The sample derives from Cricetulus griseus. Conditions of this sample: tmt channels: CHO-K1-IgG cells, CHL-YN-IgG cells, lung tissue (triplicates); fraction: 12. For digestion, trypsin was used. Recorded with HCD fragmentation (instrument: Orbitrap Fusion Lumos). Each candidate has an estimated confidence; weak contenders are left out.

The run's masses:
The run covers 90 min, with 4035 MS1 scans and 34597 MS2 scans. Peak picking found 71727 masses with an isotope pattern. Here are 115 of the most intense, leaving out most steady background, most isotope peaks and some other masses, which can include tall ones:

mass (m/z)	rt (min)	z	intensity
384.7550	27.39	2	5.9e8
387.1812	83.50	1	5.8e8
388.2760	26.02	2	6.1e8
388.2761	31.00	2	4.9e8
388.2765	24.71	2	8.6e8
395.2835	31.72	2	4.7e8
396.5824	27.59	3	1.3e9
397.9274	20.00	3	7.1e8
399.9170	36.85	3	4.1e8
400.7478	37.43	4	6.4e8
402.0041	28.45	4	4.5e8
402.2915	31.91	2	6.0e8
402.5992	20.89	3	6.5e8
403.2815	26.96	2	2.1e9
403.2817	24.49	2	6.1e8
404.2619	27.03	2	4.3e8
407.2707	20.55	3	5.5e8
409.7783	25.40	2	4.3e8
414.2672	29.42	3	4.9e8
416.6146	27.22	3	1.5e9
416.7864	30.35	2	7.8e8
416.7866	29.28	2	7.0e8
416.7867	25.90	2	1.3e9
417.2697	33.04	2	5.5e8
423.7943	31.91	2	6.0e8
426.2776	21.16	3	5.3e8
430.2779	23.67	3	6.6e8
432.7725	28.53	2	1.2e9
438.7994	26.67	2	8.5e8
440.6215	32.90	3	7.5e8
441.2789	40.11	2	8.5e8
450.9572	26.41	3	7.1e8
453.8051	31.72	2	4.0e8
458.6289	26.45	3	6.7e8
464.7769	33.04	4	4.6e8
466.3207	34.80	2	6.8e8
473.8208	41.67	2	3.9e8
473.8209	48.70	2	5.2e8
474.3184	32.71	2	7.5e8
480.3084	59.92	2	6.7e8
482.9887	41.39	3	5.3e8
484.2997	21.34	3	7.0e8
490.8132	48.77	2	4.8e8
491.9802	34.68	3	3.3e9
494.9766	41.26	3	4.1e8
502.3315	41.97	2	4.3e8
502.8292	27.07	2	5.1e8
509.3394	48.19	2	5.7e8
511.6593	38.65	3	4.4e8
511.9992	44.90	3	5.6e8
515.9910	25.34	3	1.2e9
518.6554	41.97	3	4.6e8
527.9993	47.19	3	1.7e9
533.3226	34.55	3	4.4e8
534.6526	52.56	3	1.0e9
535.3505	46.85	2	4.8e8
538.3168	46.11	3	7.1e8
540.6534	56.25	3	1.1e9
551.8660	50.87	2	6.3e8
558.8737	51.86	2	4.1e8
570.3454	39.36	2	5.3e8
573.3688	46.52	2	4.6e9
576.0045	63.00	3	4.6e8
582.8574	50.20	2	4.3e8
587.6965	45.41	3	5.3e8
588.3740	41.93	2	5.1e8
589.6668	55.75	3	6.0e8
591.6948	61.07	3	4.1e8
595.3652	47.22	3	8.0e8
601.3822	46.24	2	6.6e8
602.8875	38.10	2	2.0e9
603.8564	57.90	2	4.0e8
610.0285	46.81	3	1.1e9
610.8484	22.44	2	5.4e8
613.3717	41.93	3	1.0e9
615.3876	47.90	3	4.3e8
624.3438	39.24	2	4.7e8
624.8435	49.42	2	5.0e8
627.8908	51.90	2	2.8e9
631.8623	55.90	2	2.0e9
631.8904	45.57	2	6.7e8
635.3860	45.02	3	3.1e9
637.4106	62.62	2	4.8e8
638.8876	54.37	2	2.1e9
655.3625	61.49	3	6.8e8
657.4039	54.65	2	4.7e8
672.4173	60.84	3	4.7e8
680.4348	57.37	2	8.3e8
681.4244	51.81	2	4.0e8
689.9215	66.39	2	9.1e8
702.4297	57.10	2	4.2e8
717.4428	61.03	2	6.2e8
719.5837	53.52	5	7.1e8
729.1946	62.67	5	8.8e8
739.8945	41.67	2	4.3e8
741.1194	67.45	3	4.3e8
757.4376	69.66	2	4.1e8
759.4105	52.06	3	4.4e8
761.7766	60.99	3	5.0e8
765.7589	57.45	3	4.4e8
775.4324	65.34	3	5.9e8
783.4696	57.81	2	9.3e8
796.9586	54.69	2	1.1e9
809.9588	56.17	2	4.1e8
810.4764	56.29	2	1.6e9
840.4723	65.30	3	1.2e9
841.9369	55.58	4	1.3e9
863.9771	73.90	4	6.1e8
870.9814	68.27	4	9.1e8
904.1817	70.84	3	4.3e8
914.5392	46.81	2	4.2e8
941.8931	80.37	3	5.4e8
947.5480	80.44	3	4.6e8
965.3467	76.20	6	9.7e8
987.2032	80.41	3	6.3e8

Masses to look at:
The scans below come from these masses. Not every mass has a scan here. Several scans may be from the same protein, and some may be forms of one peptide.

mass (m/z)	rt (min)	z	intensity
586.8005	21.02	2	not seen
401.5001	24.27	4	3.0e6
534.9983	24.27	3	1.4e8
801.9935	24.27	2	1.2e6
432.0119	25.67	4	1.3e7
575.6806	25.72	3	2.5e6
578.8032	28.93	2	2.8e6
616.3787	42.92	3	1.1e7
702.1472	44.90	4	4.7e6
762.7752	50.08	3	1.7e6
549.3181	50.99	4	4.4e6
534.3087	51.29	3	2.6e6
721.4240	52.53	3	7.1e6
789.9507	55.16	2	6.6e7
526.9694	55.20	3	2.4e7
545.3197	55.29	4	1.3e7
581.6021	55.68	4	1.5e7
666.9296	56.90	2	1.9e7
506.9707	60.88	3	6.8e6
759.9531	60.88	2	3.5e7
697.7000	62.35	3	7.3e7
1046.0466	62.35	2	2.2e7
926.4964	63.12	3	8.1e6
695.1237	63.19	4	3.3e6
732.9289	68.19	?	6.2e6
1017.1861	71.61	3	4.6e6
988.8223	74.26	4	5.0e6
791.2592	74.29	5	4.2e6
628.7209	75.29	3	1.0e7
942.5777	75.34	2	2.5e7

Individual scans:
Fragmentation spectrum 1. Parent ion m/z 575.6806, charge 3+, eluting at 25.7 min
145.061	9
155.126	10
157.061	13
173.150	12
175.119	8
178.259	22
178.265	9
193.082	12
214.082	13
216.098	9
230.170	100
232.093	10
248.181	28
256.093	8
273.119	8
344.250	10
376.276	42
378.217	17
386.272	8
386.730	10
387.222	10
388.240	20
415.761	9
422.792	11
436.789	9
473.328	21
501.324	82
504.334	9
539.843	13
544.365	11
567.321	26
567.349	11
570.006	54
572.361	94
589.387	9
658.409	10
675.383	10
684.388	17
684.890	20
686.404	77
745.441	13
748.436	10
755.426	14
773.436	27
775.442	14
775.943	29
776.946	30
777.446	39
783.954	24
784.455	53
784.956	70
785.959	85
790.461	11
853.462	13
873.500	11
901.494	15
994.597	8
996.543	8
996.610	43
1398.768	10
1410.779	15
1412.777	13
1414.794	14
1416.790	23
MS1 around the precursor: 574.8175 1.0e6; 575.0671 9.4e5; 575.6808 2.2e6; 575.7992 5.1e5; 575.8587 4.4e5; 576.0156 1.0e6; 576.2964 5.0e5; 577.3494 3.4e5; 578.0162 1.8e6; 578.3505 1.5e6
Explained peaks:
376.276  y1
504.334  y2
853.462  y5
386.272  b1
436.789  b3²⁺
675.383  b7²⁺
567.321  b5-NH3²⁺
570.006  precursor-NH3³⁺
230.170  tag ion
Candidates, best first:
#1 (+229.16)-RK(+229.16)EYDAQK(+229.16) - fairly high, 90%
Source protein: Leucine-rich repeat-containing protein 59 (Lrrc59, A0A3L7HDV9)

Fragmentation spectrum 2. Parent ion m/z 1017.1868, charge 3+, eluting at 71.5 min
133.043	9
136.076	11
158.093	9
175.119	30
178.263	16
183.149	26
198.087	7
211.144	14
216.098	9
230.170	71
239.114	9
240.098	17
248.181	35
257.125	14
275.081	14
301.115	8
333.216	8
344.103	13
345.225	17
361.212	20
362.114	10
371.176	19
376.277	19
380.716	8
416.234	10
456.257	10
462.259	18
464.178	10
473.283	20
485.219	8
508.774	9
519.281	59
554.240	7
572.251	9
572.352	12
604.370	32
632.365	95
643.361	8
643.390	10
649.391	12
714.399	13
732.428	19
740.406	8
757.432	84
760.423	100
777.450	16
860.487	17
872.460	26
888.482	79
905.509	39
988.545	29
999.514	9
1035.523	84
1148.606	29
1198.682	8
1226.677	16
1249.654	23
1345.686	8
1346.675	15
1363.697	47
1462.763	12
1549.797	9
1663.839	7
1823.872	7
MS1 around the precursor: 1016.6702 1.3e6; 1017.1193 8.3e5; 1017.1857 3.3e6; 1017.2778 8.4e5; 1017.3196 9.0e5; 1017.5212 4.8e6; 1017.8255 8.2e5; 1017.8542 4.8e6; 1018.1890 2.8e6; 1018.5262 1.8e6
Explained peaks:
175.119  y1
345.225  y3
473.283  y4
572.352  y5
643.390  y6
757.432  y7
872.460  y8
1035.523  y9
1148.606  y10
1249.654  y11
1363.697  y12
1462.763  y13
1549.797  y14
1663.839  y15
1823.872  y16
361.212  b1
462.259  b2
519.281  b3
632.365  b4
760.423  b5
888.482  b6
1226.677  b9
158.093  y1-NH3
456.257  y4-NH3
740.406  y7-NH3
1345.686  y12-H2O
1346.675  y12-NH3
999.514  b7-NH3
333.216  a1
604.370  a4
732.428  a5
860.487  a6
1198.682  a9
183.149  PL-CO internal
198.087  NT-H2O internal
211.144  PL internal
216.098  NT internal
257.125  QQ internal
275.081  C(+57.02)N internal
301.115  DNA internal
344.103  C(+57.02)NS-H2O internal
362.114  C(+57.02)NS internal
371.176  PLC(+57.02) internal
464.178  YDNA internal
485.219  PLC(+57.02)N internal
572.251  PLC(+57.02)NS internal
133.043  immonium C(cam)
136.076  immonium Y
230.170  tag ion
Candidates, best first:
#1 (+229.16)-MTGLQQQPLC(+57.02)NSVNTIYDNAVQGLR - high, 99%
Source protein: Leucine-rich repeat-containing protein 59 (Lrrc59, A0A3L7HDV9)

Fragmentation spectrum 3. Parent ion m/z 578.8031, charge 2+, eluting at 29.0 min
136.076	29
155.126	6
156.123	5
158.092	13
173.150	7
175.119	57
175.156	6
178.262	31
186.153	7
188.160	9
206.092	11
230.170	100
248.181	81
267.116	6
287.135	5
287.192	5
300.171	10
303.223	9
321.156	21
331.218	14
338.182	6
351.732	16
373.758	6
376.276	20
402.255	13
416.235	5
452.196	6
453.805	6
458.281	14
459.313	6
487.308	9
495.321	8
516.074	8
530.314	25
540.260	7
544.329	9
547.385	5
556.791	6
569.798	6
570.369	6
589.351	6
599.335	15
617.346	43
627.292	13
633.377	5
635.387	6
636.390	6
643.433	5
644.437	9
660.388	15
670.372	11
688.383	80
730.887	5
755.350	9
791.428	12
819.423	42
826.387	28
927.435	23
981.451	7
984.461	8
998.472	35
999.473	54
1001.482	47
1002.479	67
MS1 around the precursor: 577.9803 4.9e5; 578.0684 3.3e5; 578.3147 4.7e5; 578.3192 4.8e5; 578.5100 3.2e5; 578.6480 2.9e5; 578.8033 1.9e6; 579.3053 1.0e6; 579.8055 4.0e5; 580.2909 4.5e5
Explained peaks:
175.119  y1
338.182  y2
540.260  y4
627.292  y5
755.350  y6
826.387  y7
331.218  b1
402.255  b2
530.314  b3
617.346  b4
688.383  b5
819.423  b6
158.092  y1-NH3
321.156  y2-NH3
452.196  y3-NH3
599.335  b4-H2O
670.372  b5-H2O
303.223  a1
589.351  a4
660.388  a5
791.428  a6
569.798  precursor-H2O²⁺
287.135  AQS internal
136.076  immonium Y
230.170  tag ion
Candidates, best first:
#1 (+229.16)-TAQSAMYR - high, 99%
Source protein: Annexin (Anxa6, A0A8C2LS71)

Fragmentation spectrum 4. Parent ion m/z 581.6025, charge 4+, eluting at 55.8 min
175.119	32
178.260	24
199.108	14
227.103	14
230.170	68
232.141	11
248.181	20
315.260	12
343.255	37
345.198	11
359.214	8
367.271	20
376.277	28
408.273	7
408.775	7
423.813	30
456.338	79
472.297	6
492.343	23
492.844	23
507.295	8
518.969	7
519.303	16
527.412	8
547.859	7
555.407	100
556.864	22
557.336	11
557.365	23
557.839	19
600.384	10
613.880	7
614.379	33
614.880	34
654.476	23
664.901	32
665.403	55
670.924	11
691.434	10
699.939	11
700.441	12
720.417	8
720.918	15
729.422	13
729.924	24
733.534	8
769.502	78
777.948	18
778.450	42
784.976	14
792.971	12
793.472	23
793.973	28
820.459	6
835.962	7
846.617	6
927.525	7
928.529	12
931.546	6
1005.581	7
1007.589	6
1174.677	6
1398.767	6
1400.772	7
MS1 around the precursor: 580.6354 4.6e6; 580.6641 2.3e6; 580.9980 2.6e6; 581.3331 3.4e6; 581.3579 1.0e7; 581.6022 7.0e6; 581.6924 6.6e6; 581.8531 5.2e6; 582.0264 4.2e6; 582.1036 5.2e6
Explained peaks:
376.277  y1
733.534  y2
367.271  y2²⁺
846.617  y3
423.813  y3²⁺
492.343  y4²⁺
556.864  y5²⁺
614.379  y6²⁺
664.901  y7²⁺
729.422  y8²⁺
777.948  y9²⁺
518.969  y9³⁺
343.255  b1
456.338  b2
555.407  b3
654.476  b4
769.502  b5
547.859  y5-H2O²⁺
720.417  y8-H2O²⁺
315.260  a1
527.412  a3
199.108  PE-CO internal
227.103  PE internal
230.170  tag ion
492.844  y4²⁺ iso1
557.365  y5²⁺ iso1
614.880  y6²⁺ iso1
729.924  y8²⁺ iso1
Candidates, best first:
#1 (+229.16)-LLVVDPETDEHLK(+229.16)K(+229.16) - high, 99%
Source protein: Na(+)/H(+) exchange regulatory cofactor NHE-RF (Slc9a3r1, G3GTH2)

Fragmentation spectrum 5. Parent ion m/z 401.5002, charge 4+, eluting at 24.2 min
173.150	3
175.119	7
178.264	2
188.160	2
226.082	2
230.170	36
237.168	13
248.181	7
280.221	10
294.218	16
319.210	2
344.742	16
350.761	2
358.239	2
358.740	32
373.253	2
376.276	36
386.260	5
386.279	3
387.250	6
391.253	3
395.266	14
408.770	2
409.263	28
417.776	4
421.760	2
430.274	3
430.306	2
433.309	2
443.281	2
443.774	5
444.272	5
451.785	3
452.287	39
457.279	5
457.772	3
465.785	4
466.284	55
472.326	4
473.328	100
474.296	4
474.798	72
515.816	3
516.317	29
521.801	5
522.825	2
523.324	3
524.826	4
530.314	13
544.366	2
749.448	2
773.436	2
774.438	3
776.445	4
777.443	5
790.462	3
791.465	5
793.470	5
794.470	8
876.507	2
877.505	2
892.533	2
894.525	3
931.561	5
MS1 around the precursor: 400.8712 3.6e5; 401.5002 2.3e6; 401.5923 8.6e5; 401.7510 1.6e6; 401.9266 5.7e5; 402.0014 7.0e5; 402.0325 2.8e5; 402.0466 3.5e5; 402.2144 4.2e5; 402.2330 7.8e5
Explained peaks:
376.276  y1
473.328  y2
237.168  y2²⁺
544.366  y3
294.218  b1²⁺
358.740  b2²⁺
409.263  b3²⁺
931.561  b4
466.284  b4²⁺
530.314  b5²⁺
457.279  b4-H2O²⁺
457.772  b4-NH3²⁺
521.801  b5-NH3²⁺
230.170  tag ion
Candidates, best first:
#1 (+229.16)-K(+229.16)ETNQAPK(+229.16) - high, 99%
Source protein: Leucine-rich repeat-containing protein 59 (Lrrc59, A0A3L7HDV9)

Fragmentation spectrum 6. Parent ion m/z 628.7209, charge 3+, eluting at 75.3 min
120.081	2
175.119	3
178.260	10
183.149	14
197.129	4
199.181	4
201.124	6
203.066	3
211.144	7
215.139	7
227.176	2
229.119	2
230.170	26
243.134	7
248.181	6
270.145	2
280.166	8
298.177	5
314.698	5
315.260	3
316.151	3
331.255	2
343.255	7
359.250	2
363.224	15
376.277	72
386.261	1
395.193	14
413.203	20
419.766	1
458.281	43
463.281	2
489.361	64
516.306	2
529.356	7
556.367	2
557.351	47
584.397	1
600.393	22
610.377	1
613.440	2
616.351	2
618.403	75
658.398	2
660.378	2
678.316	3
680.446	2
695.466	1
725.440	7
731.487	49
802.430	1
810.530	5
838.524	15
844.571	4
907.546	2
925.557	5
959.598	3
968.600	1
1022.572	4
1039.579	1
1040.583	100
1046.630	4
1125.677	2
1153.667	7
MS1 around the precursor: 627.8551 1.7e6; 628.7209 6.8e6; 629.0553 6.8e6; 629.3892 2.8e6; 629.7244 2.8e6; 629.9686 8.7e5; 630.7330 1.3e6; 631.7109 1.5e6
Explained peaks:
376.277  y1
489.361  y2
618.403  y3
731.487  y4
844.571  y5
959.598  y6
1046.630  y7
343.255  b1
458.281  b2
557.351  b3
725.440  b5
838.524  b6
925.557  b7
1040.583  b8
1153.667  b9
359.250  y1-NH3
600.393  y3-H2O
610.377  b4-H2O
907.546  b7-H2O
1022.572  b8-H2O
315.260  a1
529.356  a3
810.530  a6
1125.677  a9
183.149  PI-CO internal
199.181  II-CO internal
201.124  IS internal
203.066  SD internal
211.144  PI internal
215.139  IE-CO internal
227.176  II internal
229.119  DI internal
243.134  IE internal
280.166  PIS-H2O internal
298.177  PIS internal
316.151  ISD internal
413.203  PISD internal
230.170  tag ion
Candidates, best first:
#1 (+229.16)-LDVAPISDIIEIK(+229.16) - high, 99%
Source protein: Electron transfer flavoprotein subunit alpha (Etfa, A0A8C2MT34)

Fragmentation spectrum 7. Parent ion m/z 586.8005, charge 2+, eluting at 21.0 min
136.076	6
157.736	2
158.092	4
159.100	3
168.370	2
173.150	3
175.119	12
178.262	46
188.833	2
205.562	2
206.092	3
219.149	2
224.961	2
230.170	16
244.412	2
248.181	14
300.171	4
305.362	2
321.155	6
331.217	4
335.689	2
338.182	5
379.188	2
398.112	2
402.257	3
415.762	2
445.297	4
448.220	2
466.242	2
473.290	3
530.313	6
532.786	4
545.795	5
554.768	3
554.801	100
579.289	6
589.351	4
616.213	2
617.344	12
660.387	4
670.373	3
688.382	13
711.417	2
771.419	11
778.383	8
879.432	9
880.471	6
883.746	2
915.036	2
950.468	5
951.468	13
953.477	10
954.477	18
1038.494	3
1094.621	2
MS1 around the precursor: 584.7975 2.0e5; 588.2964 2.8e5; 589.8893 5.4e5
Compared with scan 3, this peptide measures about 15.99 Da heavier. The peaks in common include that scan's b1, b2, b3, b4, b5, y1 and y2.
Explained peaks:
175.119  y1
338.182  y2
331.217  b1
402.257  b2
530.313  b3
617.344  b4
688.382  b5
158.092  y1-NH3
321.155  y2-NH3
579.289  y5-CH4SO
778.383  y7-CH4SO
670.373  b5-H2O
771.419  b6-CH4SO
589.351  a4
660.387  a5
554.801  precursor-CH4SO²⁺
136.076  immonium Y
230.170  tag ion
Candidates, best first:
#1 (+229.16)-TAQSAM(+15.99)YR - high, 99%
Source protein: Annexin (Anxa6, A0A8C2LS71)

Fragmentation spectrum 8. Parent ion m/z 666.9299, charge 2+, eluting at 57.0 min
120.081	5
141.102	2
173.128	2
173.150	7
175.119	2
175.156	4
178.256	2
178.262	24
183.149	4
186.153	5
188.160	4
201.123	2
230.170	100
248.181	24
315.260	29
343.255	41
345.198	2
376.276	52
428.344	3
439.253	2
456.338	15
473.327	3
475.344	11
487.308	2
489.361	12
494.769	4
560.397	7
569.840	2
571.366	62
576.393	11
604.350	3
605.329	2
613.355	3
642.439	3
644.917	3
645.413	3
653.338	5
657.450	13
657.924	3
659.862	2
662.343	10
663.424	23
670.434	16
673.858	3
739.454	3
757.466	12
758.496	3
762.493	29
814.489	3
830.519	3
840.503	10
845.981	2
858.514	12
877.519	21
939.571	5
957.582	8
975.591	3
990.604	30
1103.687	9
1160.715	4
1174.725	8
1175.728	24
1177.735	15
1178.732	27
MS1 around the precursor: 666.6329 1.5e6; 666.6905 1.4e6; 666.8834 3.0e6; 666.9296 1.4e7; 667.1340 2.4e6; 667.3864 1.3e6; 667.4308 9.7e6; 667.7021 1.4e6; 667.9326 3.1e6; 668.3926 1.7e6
Explained peaks:
376.276  y1
475.344  y2
576.393  y3
663.424  y4
762.493  y5
877.519  y6
990.604  y7
343.255  b1
456.338  b2
571.366  b3
670.434  b4
757.466  b5
858.514  b6
957.582  b7
645.413  y4-H2O
739.454  b5-H2O
840.503  b6-H2O
939.571  b7-H2O
315.260  a1
428.344  a2
642.439  a4
830.519  a6
657.924  precursor-H2O²⁺
173.128  TV-CO internal
201.123  TV internal
230.170  tag ion
Candidates, best first:
#1 (+229.16)-IIDVSTVK(+229.16) - high, 99%
Source protein: Oligoribonuclease, mitochondrial (LOC100773485, A0A9J7GGM6)

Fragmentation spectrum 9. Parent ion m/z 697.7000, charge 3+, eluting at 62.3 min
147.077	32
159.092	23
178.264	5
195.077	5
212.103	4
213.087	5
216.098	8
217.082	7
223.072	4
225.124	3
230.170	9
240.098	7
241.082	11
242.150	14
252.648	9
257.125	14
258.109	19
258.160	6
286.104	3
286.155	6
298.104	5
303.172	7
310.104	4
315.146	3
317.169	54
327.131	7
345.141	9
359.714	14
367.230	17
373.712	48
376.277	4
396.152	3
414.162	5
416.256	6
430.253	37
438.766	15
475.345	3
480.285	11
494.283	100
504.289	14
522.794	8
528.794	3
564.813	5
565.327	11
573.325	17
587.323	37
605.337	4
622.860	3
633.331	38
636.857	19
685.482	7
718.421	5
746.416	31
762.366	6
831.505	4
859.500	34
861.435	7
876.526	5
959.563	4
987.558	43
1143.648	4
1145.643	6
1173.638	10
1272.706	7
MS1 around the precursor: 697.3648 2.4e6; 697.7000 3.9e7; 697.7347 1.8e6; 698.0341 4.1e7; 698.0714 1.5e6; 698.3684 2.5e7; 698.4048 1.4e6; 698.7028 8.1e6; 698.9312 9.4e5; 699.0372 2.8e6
Explained peaks:
147.077  y1
367.230  b1
504.289  b2
252.648  b2²⁺
633.331  b3
317.169  b3²⁺
746.416  b4
373.712  b4²⁺
859.500  b5
430.253  b5²⁺
987.558  b6
494.283  b6²⁺
1173.638  b7
587.323  b7²⁺
1272.706  b8
636.857  b8²⁺
257.125  y2-H2O
258.109  y2-NH3
345.141  y3-NH3
605.337  a3
718.421  a4
831.505  a5
959.563  a6
1145.643  a7
216.098  SQ internal
217.082  TD internal
242.150  LQ internal
258.160  WV-CO internal
286.155  WV internal
315.146  QW internal
159.092  immonium W
230.170  tag ion
Candidates, best first:
#1 (+229.16)-HHEILQWVLQTDSQQ - high, 99%
Source protein: Leucine-rich repeat-containing protein 59 (Lrrc59, A0A3L7HDV9)

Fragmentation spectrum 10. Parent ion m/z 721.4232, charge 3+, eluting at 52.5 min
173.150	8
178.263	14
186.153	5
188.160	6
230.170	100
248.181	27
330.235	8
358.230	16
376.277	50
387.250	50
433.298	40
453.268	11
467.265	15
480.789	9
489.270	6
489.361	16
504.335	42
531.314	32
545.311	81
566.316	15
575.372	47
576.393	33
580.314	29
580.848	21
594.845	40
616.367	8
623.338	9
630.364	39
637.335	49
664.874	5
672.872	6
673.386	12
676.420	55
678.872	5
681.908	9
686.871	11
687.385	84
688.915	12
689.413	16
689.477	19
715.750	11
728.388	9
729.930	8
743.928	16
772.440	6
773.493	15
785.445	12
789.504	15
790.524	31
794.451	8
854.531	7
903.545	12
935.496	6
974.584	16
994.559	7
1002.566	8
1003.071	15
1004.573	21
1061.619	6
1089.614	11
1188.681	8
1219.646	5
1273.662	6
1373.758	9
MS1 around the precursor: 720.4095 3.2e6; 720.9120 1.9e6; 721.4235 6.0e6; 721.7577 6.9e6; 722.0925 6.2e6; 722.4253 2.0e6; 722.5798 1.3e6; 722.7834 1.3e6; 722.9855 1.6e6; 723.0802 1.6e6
Explained peaks:
376.277  y1
433.298  y2
504.335  y3
575.372  y4
676.420  y5
789.504  y6
903.545  y7
974.584  y8
358.230  b1
489.270  b2
480.789  b4²⁺
1089.614  b5
545.311  b5²⁺
1188.681  b6
594.845  b6²⁺
630.364  b7²⁺
1373.758  b8
687.385  b8²⁺
743.928  b9²⁺
794.451  b10²⁺
678.872  b8-NH3²⁺
785.445  b10-H2O²⁺
330.235  a1
1061.619  a5
715.750  precursor-NH3³⁺
230.170  tag ion
Candidates, best first:
#1 (+229.16)-QMK(+229.16)NEVANLTAAGK(+229.16) - high, 99%
Source protein: ATP synthase subunit gamma (LOC100760824, G3GR61)

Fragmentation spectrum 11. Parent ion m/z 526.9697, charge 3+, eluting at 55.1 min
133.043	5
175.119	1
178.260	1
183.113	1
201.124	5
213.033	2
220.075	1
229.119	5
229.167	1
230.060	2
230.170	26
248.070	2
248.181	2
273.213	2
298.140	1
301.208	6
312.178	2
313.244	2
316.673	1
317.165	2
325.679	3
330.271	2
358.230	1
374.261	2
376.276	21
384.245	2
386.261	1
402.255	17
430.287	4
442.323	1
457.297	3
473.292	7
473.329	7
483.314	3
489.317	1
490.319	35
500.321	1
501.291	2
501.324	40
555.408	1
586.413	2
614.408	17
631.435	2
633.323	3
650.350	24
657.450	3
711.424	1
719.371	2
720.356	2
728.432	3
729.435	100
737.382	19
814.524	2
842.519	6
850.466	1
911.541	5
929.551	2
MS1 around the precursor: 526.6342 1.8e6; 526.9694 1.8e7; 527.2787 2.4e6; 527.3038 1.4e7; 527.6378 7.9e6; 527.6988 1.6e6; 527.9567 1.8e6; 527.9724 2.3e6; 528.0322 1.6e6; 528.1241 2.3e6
Explained peaks:
376.276  y1
490.319  y2
650.350  y3
325.679  y3²⁺
737.382  y4
850.466  y5
301.208  b1
402.255  b2
501.324  b3
614.408  b4
729.435  b5
842.519  b6
929.551  b7
473.292  y2-NH3
633.323  y3-NH3
317.165  y3-NH3²⁺
719.371  y4-H2O
720.356  y4-NH3
384.245  b2-H2O
483.314  b3-H2O
711.424  b5-H2O
911.541  b7-H2O
273.213  a1
374.261  a2
473.329  a3
586.413  a4
814.524  a6
183.113  TV-H2O internal
201.124  TV internal
220.075  SC(+57.02)-CO internal
229.119  LD internal
230.060  SC(+57.02)-H2O internal
248.070  SC(+57.02) internal
133.043  immonium C(cam)
230.170  tag ion
Candidates, best first:
#1 (+229.16)-ATVLDLSC(+57.02)NK(+229.16) - high, 99%
Source protein: Leucine-rich repeat-containing protein 59 (Lrrc59, A0A3L7HDV9)

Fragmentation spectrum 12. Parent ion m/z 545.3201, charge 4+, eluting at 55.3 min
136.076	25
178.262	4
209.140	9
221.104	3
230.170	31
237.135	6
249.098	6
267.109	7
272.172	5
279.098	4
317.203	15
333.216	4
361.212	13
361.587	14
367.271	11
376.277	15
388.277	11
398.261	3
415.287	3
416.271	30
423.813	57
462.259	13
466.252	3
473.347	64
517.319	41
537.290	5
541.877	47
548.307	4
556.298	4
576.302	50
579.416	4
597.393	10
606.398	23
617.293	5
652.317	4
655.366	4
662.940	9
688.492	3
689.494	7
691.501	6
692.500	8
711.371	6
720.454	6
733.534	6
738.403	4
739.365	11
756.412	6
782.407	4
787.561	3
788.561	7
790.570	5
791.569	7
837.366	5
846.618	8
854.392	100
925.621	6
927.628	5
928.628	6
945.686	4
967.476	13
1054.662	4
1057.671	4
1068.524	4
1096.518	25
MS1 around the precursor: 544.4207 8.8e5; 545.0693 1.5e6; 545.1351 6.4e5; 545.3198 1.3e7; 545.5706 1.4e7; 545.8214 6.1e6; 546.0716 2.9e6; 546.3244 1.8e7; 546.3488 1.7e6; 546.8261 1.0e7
Explained peaks:
376.277  y1
733.534  y2
367.271  y2²⁺
846.618  y3
423.813  y3²⁺
945.686  y4
473.347  y4²⁺
541.877  y5²⁺
361.587  y5³⁺
606.398  y6²⁺
662.940  y7²⁺
720.454  y8²⁺
361.212  b1
462.259  b2
576.302  b3
739.365  b4
854.392  b5
967.476  b6
1096.518  b7
617.293  b8²⁺
597.393  y6-H2O²⁺
837.366  b5-NH3
333.216  a1
548.307  a3
711.371  a4
1068.524  a7
209.140  HV-CO internal
237.135  HV internal
249.098  EH-H2O internal
267.109  EH internal
279.098  YD internal
136.076  immonium Y
230.170  tag ion
Candidates, best first:
#1 (+229.16)-MTNYDIEHVIK(+229.16)K(+229.16) - high, 99%
Source protein: Annexin (Anxa6, A0A8C2LS71)
Another precursor seems to contribute: (+229.16)-YYVTIIDAPGHR (3+), giving y4 466.252, y5 537.290, b2 556.298, y6 652.317, b3 655.366, b4 756.412

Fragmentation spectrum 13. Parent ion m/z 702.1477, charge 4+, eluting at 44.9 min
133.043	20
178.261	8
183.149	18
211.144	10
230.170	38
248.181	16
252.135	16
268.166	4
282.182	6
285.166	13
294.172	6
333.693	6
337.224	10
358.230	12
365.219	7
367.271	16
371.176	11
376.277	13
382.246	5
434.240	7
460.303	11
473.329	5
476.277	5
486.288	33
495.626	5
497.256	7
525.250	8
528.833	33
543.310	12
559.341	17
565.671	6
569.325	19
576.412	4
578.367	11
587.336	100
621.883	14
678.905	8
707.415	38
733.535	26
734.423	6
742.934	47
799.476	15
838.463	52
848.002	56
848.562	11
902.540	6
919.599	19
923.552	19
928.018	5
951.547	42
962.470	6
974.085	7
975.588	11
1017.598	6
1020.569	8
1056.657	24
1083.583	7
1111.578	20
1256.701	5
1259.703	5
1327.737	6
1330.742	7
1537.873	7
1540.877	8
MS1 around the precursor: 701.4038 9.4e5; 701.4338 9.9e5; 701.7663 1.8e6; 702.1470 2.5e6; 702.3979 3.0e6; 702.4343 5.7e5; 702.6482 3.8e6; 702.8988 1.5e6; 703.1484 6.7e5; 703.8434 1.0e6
Explained peaks:
376.277  y1
733.535  y2
367.271  y2²⁺
848.562  y3
919.599  y4
460.303  y4²⁺
1056.657  y5
528.833  y5²⁺
578.367  y6²⁺
621.883  y7²⁺
678.905  y8²⁺
707.415  y9²⁺
742.934  y10²⁺
495.626  y10³⁺
799.476  y11²⁺
848.002  y12²⁺
565.671  y12³⁺
928.018  y13²⁺
358.230  b1
486.288  b2
587.336  b3
838.463  b6
951.547  b7
1111.578  b8
734.423  y10-NH3²⁺
569.325  b3-H2O
559.341  a3
923.552  a7
1083.583  a8
183.149  PL-CO internal
211.144  PL internal
252.135  PPG internal
268.166  PGL internal
282.182  PLA internal
365.219  PPGL internal
371.176  LC(+57.02)P internal
525.250  PPGLC(+57.02) internal
133.043  immonium C(cam)
230.170  tag ion
Candidates, best first:
#1 (+229.16)-QQTPPGLC(+57.02)PLAGNSVHADK(+229.16)K(+229.16) - high, 99%
Source protein: Oligoribonuclease, mitochondrial (LOC100773485, A0A9J7GGM6)

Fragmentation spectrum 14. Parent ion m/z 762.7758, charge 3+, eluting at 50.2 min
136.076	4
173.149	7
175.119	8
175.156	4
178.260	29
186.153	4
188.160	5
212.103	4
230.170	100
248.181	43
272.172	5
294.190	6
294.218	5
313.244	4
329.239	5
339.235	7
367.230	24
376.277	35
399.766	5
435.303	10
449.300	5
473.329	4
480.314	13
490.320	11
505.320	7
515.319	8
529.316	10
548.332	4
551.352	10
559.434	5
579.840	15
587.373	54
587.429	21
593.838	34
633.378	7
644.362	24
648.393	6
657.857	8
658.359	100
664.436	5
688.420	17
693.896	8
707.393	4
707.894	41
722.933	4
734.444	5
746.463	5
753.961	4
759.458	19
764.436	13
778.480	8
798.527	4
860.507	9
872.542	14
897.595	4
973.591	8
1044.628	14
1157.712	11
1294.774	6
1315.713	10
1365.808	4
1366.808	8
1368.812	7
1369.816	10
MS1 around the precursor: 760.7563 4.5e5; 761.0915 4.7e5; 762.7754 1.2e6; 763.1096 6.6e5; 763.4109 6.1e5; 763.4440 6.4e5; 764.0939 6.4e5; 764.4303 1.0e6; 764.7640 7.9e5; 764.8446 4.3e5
Explained peaks:
376.277  y1
490.320  y2
587.373  y3
294.190  y3²⁺
688.420  y4
759.458  y5
872.542  y6
587.429  b1
294.218  b1²⁺
798.527  b3
399.766  b3²⁺
897.595  b4
449.300  b4²⁺
529.316  b5²⁺
593.838  b6²⁺
1315.713  b7
658.359  b7²⁺
707.894  b8²⁺
764.436  b9²⁺
559.434  a1
212.103  PN internal
230.170  tag ion
Candidates, best first:
#1 (+229.16)-K(+229.16)PNVC(+57.02)EEVLATPNK(+229.16) - high, 99%
Source protein: G patch domain containing 8 (Gpatch8, G3HLK6)

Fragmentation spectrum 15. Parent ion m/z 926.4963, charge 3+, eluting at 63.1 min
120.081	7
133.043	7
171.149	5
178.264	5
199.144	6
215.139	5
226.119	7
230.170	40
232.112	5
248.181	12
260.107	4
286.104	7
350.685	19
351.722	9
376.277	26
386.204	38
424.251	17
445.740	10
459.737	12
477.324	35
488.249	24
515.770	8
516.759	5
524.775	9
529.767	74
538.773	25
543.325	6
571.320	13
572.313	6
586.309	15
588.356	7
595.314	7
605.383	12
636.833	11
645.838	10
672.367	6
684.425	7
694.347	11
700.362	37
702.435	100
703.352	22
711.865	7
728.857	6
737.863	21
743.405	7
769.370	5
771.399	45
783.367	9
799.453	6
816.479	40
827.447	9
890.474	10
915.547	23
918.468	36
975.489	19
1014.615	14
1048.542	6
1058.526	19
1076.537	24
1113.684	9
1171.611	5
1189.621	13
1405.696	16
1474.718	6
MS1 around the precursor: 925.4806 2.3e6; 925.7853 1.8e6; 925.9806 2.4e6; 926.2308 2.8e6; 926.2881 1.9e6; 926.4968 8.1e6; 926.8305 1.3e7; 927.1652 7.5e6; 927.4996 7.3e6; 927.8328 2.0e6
Explained peaks:
376.277  y1
477.324  y2
605.383  y3
702.435  y4
351.722  y4²⁺
816.479  y5
915.547  y6
1014.615  y7
1113.684  y8
424.251  b2
571.320  b3
700.362  b4
350.685  b4²⁺
771.399  b5
386.204  b5²⁺
918.468  b6
459.737  b6²⁺
975.489  b7
488.249  b7²⁺
1076.537  b8
538.773  b8²⁺
1189.621  b9
595.314  b9²⁺
645.838  b10²⁺
1405.696  b11
703.352  b11²⁺
783.367  b12²⁺
588.356  y3-NH3
684.425  y4-H2O
799.453  y5-NH3
1058.526  b8-H2O
529.767  b8-H2O²⁺
1171.611  b9-H2O
586.309  b9-H2O²⁺
636.833  b10-H2O²⁺
694.347  b11-H2O²⁺
543.325  a3
672.367  a4
743.405  a5
890.474  a6
1048.542  a8
171.149  VV-CO internal
199.144  VV internal
215.139  TL internal
226.119  PQ internal
232.112  C(+57.02)V-CO internal
260.107  C(+57.02)V internal
120.081  immonium F
133.043  immonium C(cam)
230.170  tag ion
Candidates, best first:
#1 (+229.16)-GHFEAFGTLTDC(+57.02)VVVVNPQTK(+229.16) - high, 99%
Source protein: Heterogeneous nuclear ribonucleoprotein A0 (A0A8C2LJU2)

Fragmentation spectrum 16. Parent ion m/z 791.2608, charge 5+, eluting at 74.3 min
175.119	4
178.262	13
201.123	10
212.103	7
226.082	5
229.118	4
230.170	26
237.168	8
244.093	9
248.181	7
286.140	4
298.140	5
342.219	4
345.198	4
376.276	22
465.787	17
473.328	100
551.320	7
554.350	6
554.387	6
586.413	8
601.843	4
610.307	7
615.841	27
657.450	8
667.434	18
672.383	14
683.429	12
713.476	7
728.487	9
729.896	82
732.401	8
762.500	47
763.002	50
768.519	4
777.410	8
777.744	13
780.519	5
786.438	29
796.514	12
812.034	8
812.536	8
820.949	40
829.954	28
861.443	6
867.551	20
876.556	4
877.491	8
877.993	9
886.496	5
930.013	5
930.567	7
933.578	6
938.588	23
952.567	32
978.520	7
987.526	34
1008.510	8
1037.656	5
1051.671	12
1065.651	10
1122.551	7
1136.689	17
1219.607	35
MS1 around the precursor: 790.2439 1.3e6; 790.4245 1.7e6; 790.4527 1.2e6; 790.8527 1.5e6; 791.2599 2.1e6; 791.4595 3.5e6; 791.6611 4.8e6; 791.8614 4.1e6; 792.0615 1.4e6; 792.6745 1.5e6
Explained peaks:
376.276  y1
473.328  y2
237.168  y2²⁺
586.413  y3
657.450  y4
728.487  y5
762.500  y10²⁺
812.034  y11²⁺
876.556  y12²⁺
933.578  y13²⁺
345.198  b1
930.567  b4
465.787  b4²⁺
551.320  b6²⁺
615.841  b7²⁺
672.383  b8²⁺
729.896  b9²⁺
786.438  b10²⁺
829.954  b11²⁺
886.496  b12²⁺
930.013  b13²⁺
987.526  b14²⁺
867.551  y12-H2O²⁺
820.949  b11-H2O²⁺
877.491  b12-H2O²⁺
978.520  b14-H2O²⁺
201.123  LS internal
226.082  NE-H2O internal
229.118  LD internal
244.093  NE internal
286.140  LDG internal
554.387  PVK(+229.16) internal
683.429  PVK(+229.16)E internal
796.514  PVK(+229.16)EL internal
230.170  tag ion
763.002  y10²⁺ iso1
812.536  y11²⁺ iso1
877.993  b12-H2O²⁺ iso1
Candidates, best first:
#1 (+229.16)-DK(+229.16)LDGNELDLSLSDLNEVPVK(+229.16)ELAALPK(+229.16) - high, 99%
Source protein: Leucine-rich repeat-containing protein 59 (Lrrc59, A0A3L7HDV9)

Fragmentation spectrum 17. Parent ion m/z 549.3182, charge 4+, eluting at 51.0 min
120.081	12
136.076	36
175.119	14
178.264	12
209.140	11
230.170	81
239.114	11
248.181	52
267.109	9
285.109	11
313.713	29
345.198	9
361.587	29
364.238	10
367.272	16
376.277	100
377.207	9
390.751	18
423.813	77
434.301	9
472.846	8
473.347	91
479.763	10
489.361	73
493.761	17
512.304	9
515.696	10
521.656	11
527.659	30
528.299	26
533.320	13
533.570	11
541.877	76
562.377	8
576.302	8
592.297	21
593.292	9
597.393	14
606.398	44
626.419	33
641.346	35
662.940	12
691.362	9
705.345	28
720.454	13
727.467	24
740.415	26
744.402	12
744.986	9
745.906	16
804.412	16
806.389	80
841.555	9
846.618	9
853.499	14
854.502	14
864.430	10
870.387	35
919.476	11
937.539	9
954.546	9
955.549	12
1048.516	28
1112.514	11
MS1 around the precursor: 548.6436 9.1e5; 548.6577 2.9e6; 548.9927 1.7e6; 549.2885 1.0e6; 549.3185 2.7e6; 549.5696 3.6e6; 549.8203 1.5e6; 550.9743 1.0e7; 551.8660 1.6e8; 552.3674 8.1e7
Compared with scan 12, this peptide measures about 15.99 Da heavier. Recurring here: that scan's y3, y3²⁺, y4²⁺, y5²⁺, y5³⁺, y6²⁺, y7²⁺ and y8²⁺. Moved by the same mass: scan 12's b1 to 377.207, b3 to 592.297, b5 to 870.387, b7 to 1112.514.
Explained peaks:
376.277  y1
367.272  y2²⁺
846.618  y3
423.813  y3²⁺
473.347  y4²⁺
541.877  y5²⁺
361.587  y5³⁺
606.398  y6²⁺
662.940  y7²⁺
720.454  y8²⁺
377.207  b1
592.297  b3
870.387  b5
1112.514  b7
597.393  y6-H2O²⁺
528.299  b3-CH4SO
691.362  b4-CH4SO
806.389  b5-CH4SO
919.476  b6-CH4SO
1048.516  b7-CH4SO
533.320  precursor-CH4SO⁴⁺
136.076  immonium Y
230.170  tag ion
533.570  precursor-CH4SO⁴⁺ iso1
Candidates, best first:
#1 (+229.16)-M(+15.99)TNYDIEHVIK(+229.16)K(+229.16) - high, 99%
Source protein: Annexin (Anxa6, A0A8C2LS71)

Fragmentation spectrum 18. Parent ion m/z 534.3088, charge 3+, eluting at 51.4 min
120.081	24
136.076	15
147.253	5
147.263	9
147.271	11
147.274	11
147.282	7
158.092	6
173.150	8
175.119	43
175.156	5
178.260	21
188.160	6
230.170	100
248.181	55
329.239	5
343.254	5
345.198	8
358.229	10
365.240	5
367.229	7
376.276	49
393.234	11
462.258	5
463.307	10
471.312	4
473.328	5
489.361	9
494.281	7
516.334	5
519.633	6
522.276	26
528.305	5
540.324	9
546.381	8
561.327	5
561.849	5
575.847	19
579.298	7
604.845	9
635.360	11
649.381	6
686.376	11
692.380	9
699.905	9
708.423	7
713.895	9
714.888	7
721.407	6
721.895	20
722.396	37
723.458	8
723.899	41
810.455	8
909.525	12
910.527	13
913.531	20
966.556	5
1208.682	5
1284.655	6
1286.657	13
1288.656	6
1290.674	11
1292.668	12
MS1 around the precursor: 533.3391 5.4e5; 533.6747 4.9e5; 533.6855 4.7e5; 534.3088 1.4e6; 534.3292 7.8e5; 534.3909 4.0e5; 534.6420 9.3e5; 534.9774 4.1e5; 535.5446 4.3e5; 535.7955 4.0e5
Explained peaks:
175.119  y1
966.556  y6
540.324  y7²⁺
1208.682  y8
604.845  y8²⁺
393.234  b1
522.276  b2
635.360  b3
575.847  b6²⁺
649.381  b7²⁺
158.092  y1-NH3
365.240  a1
494.281  a2
528.305  precursor-H2O³⁺
516.334  TGK(+229.16) internal
120.081  immonium F
136.076  immonium Y
230.170  tag ion
Candidates, best first:
#1 (+229.16)-YELTGK(+229.16)FER - high, 98%
Source protein: Annexin (Anxa6, A0A8C2LS71)

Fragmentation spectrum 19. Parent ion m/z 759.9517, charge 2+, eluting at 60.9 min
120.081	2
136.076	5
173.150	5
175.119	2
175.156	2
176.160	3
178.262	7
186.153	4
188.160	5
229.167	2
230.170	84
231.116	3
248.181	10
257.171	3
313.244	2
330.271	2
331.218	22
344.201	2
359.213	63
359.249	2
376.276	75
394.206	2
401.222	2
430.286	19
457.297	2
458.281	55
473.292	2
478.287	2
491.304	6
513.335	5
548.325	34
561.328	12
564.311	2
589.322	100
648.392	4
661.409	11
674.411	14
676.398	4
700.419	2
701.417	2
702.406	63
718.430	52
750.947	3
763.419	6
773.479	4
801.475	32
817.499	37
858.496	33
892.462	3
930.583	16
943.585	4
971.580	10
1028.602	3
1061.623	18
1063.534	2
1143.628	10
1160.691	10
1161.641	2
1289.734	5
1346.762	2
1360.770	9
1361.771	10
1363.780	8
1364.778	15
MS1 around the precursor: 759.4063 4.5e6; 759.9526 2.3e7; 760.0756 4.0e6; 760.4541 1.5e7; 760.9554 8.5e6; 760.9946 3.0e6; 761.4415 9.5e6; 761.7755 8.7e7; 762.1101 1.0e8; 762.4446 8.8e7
Explained peaks:
376.276  y1
491.304  y2
548.325  y3
661.409  y4
718.430  y5
817.499  y6
930.583  y7
1061.623  y8
1160.691  y9
359.213  b1
458.281  b2
589.322  b3
702.406  b4
801.475  b5
858.496  b6
971.580  b7
1028.602  b8
1143.628  b9
359.249  y1-NH3
473.292  y2-H2O
700.419  y5-H2O
331.218  a1
430.286  a2
561.328  a3
674.411  a4
773.479  a5
943.585  a7
750.947  precursor-H2O²⁺
231.116  VM internal
344.201  VMI internal
401.222  MIVG internal
230.170  tag ion
Candidates, best first:
#1 (+229.16)-EVMIVGIGDK(+229.16) - high, 99%
Source protein: ATP synthase subunit gamma (LOC100760824, G3GR61)
Another precursor seems to contribute: (+229.16)-TFAVDETSVSGYIYHK(+229.16) (3+), giving b2 478.287, y2 513.335, b4 648.392, y3 676.398, b5 763.419, b6 892.462

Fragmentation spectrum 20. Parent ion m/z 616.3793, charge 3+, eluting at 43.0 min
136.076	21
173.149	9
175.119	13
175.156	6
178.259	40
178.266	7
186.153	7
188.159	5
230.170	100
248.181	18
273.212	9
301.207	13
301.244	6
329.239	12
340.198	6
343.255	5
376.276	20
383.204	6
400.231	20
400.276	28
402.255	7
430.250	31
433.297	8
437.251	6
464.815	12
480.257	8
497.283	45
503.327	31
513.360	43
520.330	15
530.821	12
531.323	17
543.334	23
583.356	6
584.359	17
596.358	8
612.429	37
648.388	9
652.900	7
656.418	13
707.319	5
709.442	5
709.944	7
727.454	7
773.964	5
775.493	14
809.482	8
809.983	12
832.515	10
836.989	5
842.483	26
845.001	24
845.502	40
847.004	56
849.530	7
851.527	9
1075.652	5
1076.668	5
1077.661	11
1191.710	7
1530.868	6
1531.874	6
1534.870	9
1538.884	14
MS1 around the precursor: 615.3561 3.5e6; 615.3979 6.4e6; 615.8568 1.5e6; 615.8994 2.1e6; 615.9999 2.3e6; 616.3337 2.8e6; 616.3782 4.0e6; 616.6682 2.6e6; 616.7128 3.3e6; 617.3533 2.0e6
Explained peaks:
376.276  y1
433.297  y2
520.330  y3
648.388  y4
503.327  y5²⁺
1191.710  y7
596.358  y7²⁺
652.900  y8²⁺
709.442  y9²⁺
773.964  y10²⁺
301.207  b1
430.250  b2
543.334  b3
656.418  b4
727.454  b5
842.483  b6
273.212  a1
402.255  a2
230.170  tag ion
709.944  y9²⁺ iso1
Candidates, best first:
#1 (+229.16)-AEIIADK(+229.16)QSGK(+229.16) - high, 99%
Source protein: Heterogeneous nuclear ribonucleoprotein A0 (A0A8C2LJU2)

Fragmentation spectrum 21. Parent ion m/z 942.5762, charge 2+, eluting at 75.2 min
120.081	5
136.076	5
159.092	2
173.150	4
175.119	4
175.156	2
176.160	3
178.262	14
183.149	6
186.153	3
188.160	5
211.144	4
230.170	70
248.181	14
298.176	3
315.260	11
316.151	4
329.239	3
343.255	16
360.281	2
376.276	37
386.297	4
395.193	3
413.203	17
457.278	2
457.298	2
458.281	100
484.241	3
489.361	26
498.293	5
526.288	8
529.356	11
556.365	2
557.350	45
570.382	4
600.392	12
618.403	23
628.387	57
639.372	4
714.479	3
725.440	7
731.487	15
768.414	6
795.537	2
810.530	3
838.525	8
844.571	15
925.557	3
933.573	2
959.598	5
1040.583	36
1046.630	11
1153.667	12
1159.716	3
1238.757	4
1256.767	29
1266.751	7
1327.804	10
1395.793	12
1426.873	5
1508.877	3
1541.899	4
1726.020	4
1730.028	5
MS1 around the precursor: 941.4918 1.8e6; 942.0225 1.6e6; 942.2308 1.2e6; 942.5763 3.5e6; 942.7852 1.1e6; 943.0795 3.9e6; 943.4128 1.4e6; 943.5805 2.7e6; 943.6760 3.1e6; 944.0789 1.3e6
The same neutral mass as scan 6, in a different charge state and at about the same time. Recurring here: that scan's b9, y1, y2, y3, y4, y5, y6 and y7.
Explained peaks:
376.276  y1
489.361  y2
618.403  y3
731.487  y4
844.571  y5
959.598  y6
1046.630  y7
1159.716  y8
1256.767  y9
1327.804  y10
1426.873  y11
1541.899  y12
343.255  b1
458.281  b2
557.350  b3
628.387  b4
725.440  b5
838.525  b6
925.557  b7
1040.583  b8
1153.667  b9
1266.751  b10
1395.793  b11
1508.877  b12
600.392  y3-H2O
1238.757  y9-H2O
315.260  a1
529.356  a3
810.530  a6
933.573  precursor-H2O²⁺
183.149  PI-CO internal
211.144  PI internal
298.176  PIS internal
316.151  ISD internal
413.203  PISD internal
526.288  PISDI internal
639.372  PISDII internal
230.170  tag ion
Candidates, best first:
#1 (+229.16)-LDVAPISDIIEIK(+229.16) - high, 99%
Source protein: Electron transfer flavoprotein subunit alpha (Etfa, A0A8C2MT34)

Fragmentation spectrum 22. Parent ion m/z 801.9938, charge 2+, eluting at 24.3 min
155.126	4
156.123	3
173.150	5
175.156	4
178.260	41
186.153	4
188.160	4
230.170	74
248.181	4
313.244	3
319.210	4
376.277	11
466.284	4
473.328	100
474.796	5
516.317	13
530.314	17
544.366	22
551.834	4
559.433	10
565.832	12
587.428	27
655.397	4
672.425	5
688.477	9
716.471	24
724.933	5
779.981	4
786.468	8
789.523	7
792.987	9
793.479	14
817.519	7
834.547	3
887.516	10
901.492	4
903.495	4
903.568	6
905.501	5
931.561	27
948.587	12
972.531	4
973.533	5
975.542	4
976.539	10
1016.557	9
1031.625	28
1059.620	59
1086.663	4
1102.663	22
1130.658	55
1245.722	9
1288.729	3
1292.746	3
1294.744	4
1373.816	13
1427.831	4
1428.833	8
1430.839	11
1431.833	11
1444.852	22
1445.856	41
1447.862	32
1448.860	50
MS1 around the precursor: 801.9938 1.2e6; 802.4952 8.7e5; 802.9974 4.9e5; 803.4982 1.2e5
The same neutral mass as scan 5, in a different charge state and at about the same time. Recurring here: that scan's b4, b4²⁺, b5²⁺, y1, y2 and y3.
Explained peaks:
376.277  y1
473.328  y2
544.366  y3
672.425  y4
786.468  y5
887.516  y6
1016.557  y7
587.428  b1
716.471  b2
817.519  b3
931.561  b4
466.284  b4²⁺
1059.620  b5
530.314  b5²⁺
1130.658  b6
565.832  b6²⁺
655.397  y4-NH3
559.433  a1
688.477  a2
789.523  a3
903.568  a4
1031.625  a5
1102.663  a6
792.987  precursor-H2O²⁺
793.479  precursor-NH3²⁺
230.170  tag ion
Candidates, best first:
#1 (+229.16)-K(+229.16)ETNQAPK(+229.16) - high, 99%
Source protein: Leucine-rich repeat-containing protein 59 (Lrrc59, A0A3L7HDV9)

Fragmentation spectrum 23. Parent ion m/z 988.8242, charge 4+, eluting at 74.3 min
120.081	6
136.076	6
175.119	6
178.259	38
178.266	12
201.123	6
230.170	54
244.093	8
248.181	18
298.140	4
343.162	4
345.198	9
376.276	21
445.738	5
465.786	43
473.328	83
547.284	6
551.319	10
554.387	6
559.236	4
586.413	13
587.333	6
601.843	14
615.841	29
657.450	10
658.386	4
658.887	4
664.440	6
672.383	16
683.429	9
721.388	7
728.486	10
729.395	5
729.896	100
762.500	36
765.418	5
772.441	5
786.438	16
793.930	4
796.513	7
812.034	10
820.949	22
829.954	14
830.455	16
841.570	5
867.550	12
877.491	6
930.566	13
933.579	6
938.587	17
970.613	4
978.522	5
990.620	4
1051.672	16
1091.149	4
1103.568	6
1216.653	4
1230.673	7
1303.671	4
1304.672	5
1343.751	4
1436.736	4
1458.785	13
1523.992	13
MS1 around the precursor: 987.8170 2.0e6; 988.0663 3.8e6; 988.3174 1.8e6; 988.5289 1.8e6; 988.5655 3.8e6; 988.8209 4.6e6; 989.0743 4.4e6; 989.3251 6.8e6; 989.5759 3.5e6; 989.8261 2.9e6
Same neutral mass as scan 16, in a different charge state and at about the same time. Shared peaks include scan 16's y1, y2, y3, y4, y5, y10²⁺, y11²⁺ and y13²⁺.
Explained peaks:
376.276  y1
473.328  y2
586.413  y3
657.450  y4
728.486  y5
841.570  y6
970.613  y7
664.440  y8²⁺
1523.992  y10
762.500  y10²⁺
812.034  y11²⁺
933.579  y13²⁺
1091.149  y16²⁺
345.198  b1
930.566  b4
465.786  b4²⁺
551.319  b6²⁺
1230.673  b7
615.841  b7²⁺
1343.751  b8
672.383  b8²⁺
1458.785  b9
729.896  b9²⁺
786.438  b10²⁺
829.954  b11²⁺
867.550  y12-H2O²⁺
721.388  b9-NH3²⁺
820.949  b11-H2O²⁺
877.491  b12-H2O²⁺
978.522  b14-H2O²⁺
201.123  LS internal
244.093  NE internal
343.162  DLN internal
554.387  PVK(+229.16) internal
683.429  PVK(+229.16)E internal
796.513  PVK(+229.16)EL internal
230.170  tag ion
830.455  b11²⁺ iso1
Candidates, best first:
#1 (+229.16)-DK(+229.16)LDGNELDLSLSDLNEVPVK(+229.16)ELAALPK(+229.16) - high, 99%
Source protein: Leucine-rich repeat-containing protein 59 (Lrrc59, A0A3L7HDV9)
Another precursor seems to contribute: (+229.16)-RNDFQLIGIQDGYLSLLQDSGEVR (3+), giving y1 175.119, y5 547.284, y10 1103.568, y11 1216.653, y13 1436.736

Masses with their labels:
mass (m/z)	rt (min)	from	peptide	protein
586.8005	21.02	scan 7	(+229.16)-TAQSAM(+15.99)YR	Anxa6
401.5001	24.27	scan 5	(+229.16)-K(+229.16)ETNQAPK(+229.16)	Lrrc59
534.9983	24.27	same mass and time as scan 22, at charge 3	(+229.16)-K(+229.16)ETNQAPK(+229.16)	Lrrc59
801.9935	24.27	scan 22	(+229.16)-K(+229.16)ETNQAPK(+229.16)	Lrrc59
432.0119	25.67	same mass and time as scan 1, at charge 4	(+229.16)-RK(+229.16)EYDAQK(+229.16)	Lrrc59
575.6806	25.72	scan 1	(+229.16)-RK(+229.16)EYDAQK(+229.16)	Lrrc59
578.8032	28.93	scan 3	(+229.16)-TAQSAMYR	Anxa6
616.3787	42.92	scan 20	(+229.16)-AEIIADK(+229.16)QSGK(+229.16)	Heterogeneous nuclear ribonucleoprotein A0 (A0A8C2LJU2)
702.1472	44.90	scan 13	(+229.16)-QQTPPGLC(+57.02)PLAGNSVHADK(+229.16)K(+229.16)	Oligoribonuclease, mitochondrial (A0A9J7GGM6)
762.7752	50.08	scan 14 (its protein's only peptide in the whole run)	(+229.16)-K(+229.16)PNVC(+57.02)EEVLATPNK(+229.16)	Gpatch8 (rests on one peptide)
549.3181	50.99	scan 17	(+229.16)-M(+15.99)TNYDIEHVIK(+229.16)K(+229.16)	Anxa6
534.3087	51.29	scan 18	(+229.16)-YELTGK(+229.16)FER	Anxa6
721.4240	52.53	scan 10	(+229.16)-QMK(+229.16)NEVANLTAAGK(+229.16)	ATP synthase subunit gamma (G3GR61)
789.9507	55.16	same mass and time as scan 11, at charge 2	(+229.16)-ATVLDLSC(+57.02)NK(+229.16)	Lrrc59
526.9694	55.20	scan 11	(+229.16)-ATVLDLSC(+57.02)NK(+229.16)	Lrrc59
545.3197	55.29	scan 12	(+229.16)-MTNYDIEHVIK(+229.16)K(+229.16)	Anxa6
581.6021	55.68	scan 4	(+229.16)-LLVVDPETDEHLK(+229.16)K(+229.16)	Slc9a3r1
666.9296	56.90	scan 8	(+229.16)-IIDVSTVK(+229.16)	Oligoribonuclease, mitochondrial (A0A9J7GGM6)
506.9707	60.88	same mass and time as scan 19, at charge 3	(+229.16)-EVMIVGIGDK(+229.16)	ATP synthase subunit gamma (G3GR61)
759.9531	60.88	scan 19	(+229.16)-EVMIVGIGDK(+229.16)	ATP synthase subunit gamma (G3GR61)
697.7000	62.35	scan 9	(+229.16)-HHEILQWVLQTDSQQ	Lrrc59
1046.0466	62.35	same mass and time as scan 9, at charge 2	(+229.16)-HHEILQWVLQTDSQQ	Lrrc59
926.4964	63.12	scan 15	(+229.16)-GHFEAFGTLTDC(+57.02)VVVVNPQTK(+229.16)	Heterogeneous nuclear ribonucleoprotein A0 (A0A8C2LJU2)
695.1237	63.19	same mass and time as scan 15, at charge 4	(+229.16)-GHFEAFGTLTDC(+57.02)VVVVNPQTK(+229.16)	Heterogeneous nuclear ribonucleoprotein A0 (A0A8C2LJU2)
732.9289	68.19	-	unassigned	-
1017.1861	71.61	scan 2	(+229.16)-MTGLQQQPLC(+57.02)NSVNTIYDNAVQGLR	Lrrc59
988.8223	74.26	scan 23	(+229.16)-DK(+229.16)LDGNELDLSLSDLNEVPVK(+229.16)ELAALPK(+229.16)	Lrrc59
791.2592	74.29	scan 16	(+229.16)-DK(+229.16)LDGNELDLSLSDLNEVPVK(+229.16)ELAALPK(+229.16)	Lrrc59
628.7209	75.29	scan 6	(+229.16)-LDVAPISDIIEIK(+229.16)	Etfa
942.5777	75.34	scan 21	(+229.16)-LDVAPISDIIEIK(+229.16)	Etfa

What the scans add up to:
- Scans 1, 2, 5, 9, 11, 16, 22 and 23: 6 peptides of Leucine-rich repeat-containing protein 59 (Lrrc59, A0A3L7HDV9). These scans cover residues 13-50, 200-207, 219-226 and 268-307 of its 307 residues.
- Scans 3, 7, 12, 17 and 18: 3 peptides of Annexin (Anxa6, A0A8C2LS71). These scans cover residues 4-11, 76-84 and 569-580 of its 673 residues.
- Scans 8 and 13: 2 peptides of Oligoribonuclease, mitochondrial (LOC100773485, A0A9J7GGM6). These scans cover residues 152-171 and 188-195 of its 282 residues.
- Scans 10 and 19: 2 peptides of ATP synthase subunit gamma (LOC100760824, G3GR61). These scans cover residues 113-136 of its 298 residues.
- Scans 15 and 20: 2 peptides of Heterogeneous nuclear ribonucleoprotein A0 (A0A8C2LJU2). These scans cover residues 25-45 and 127-137 of its 304 residues.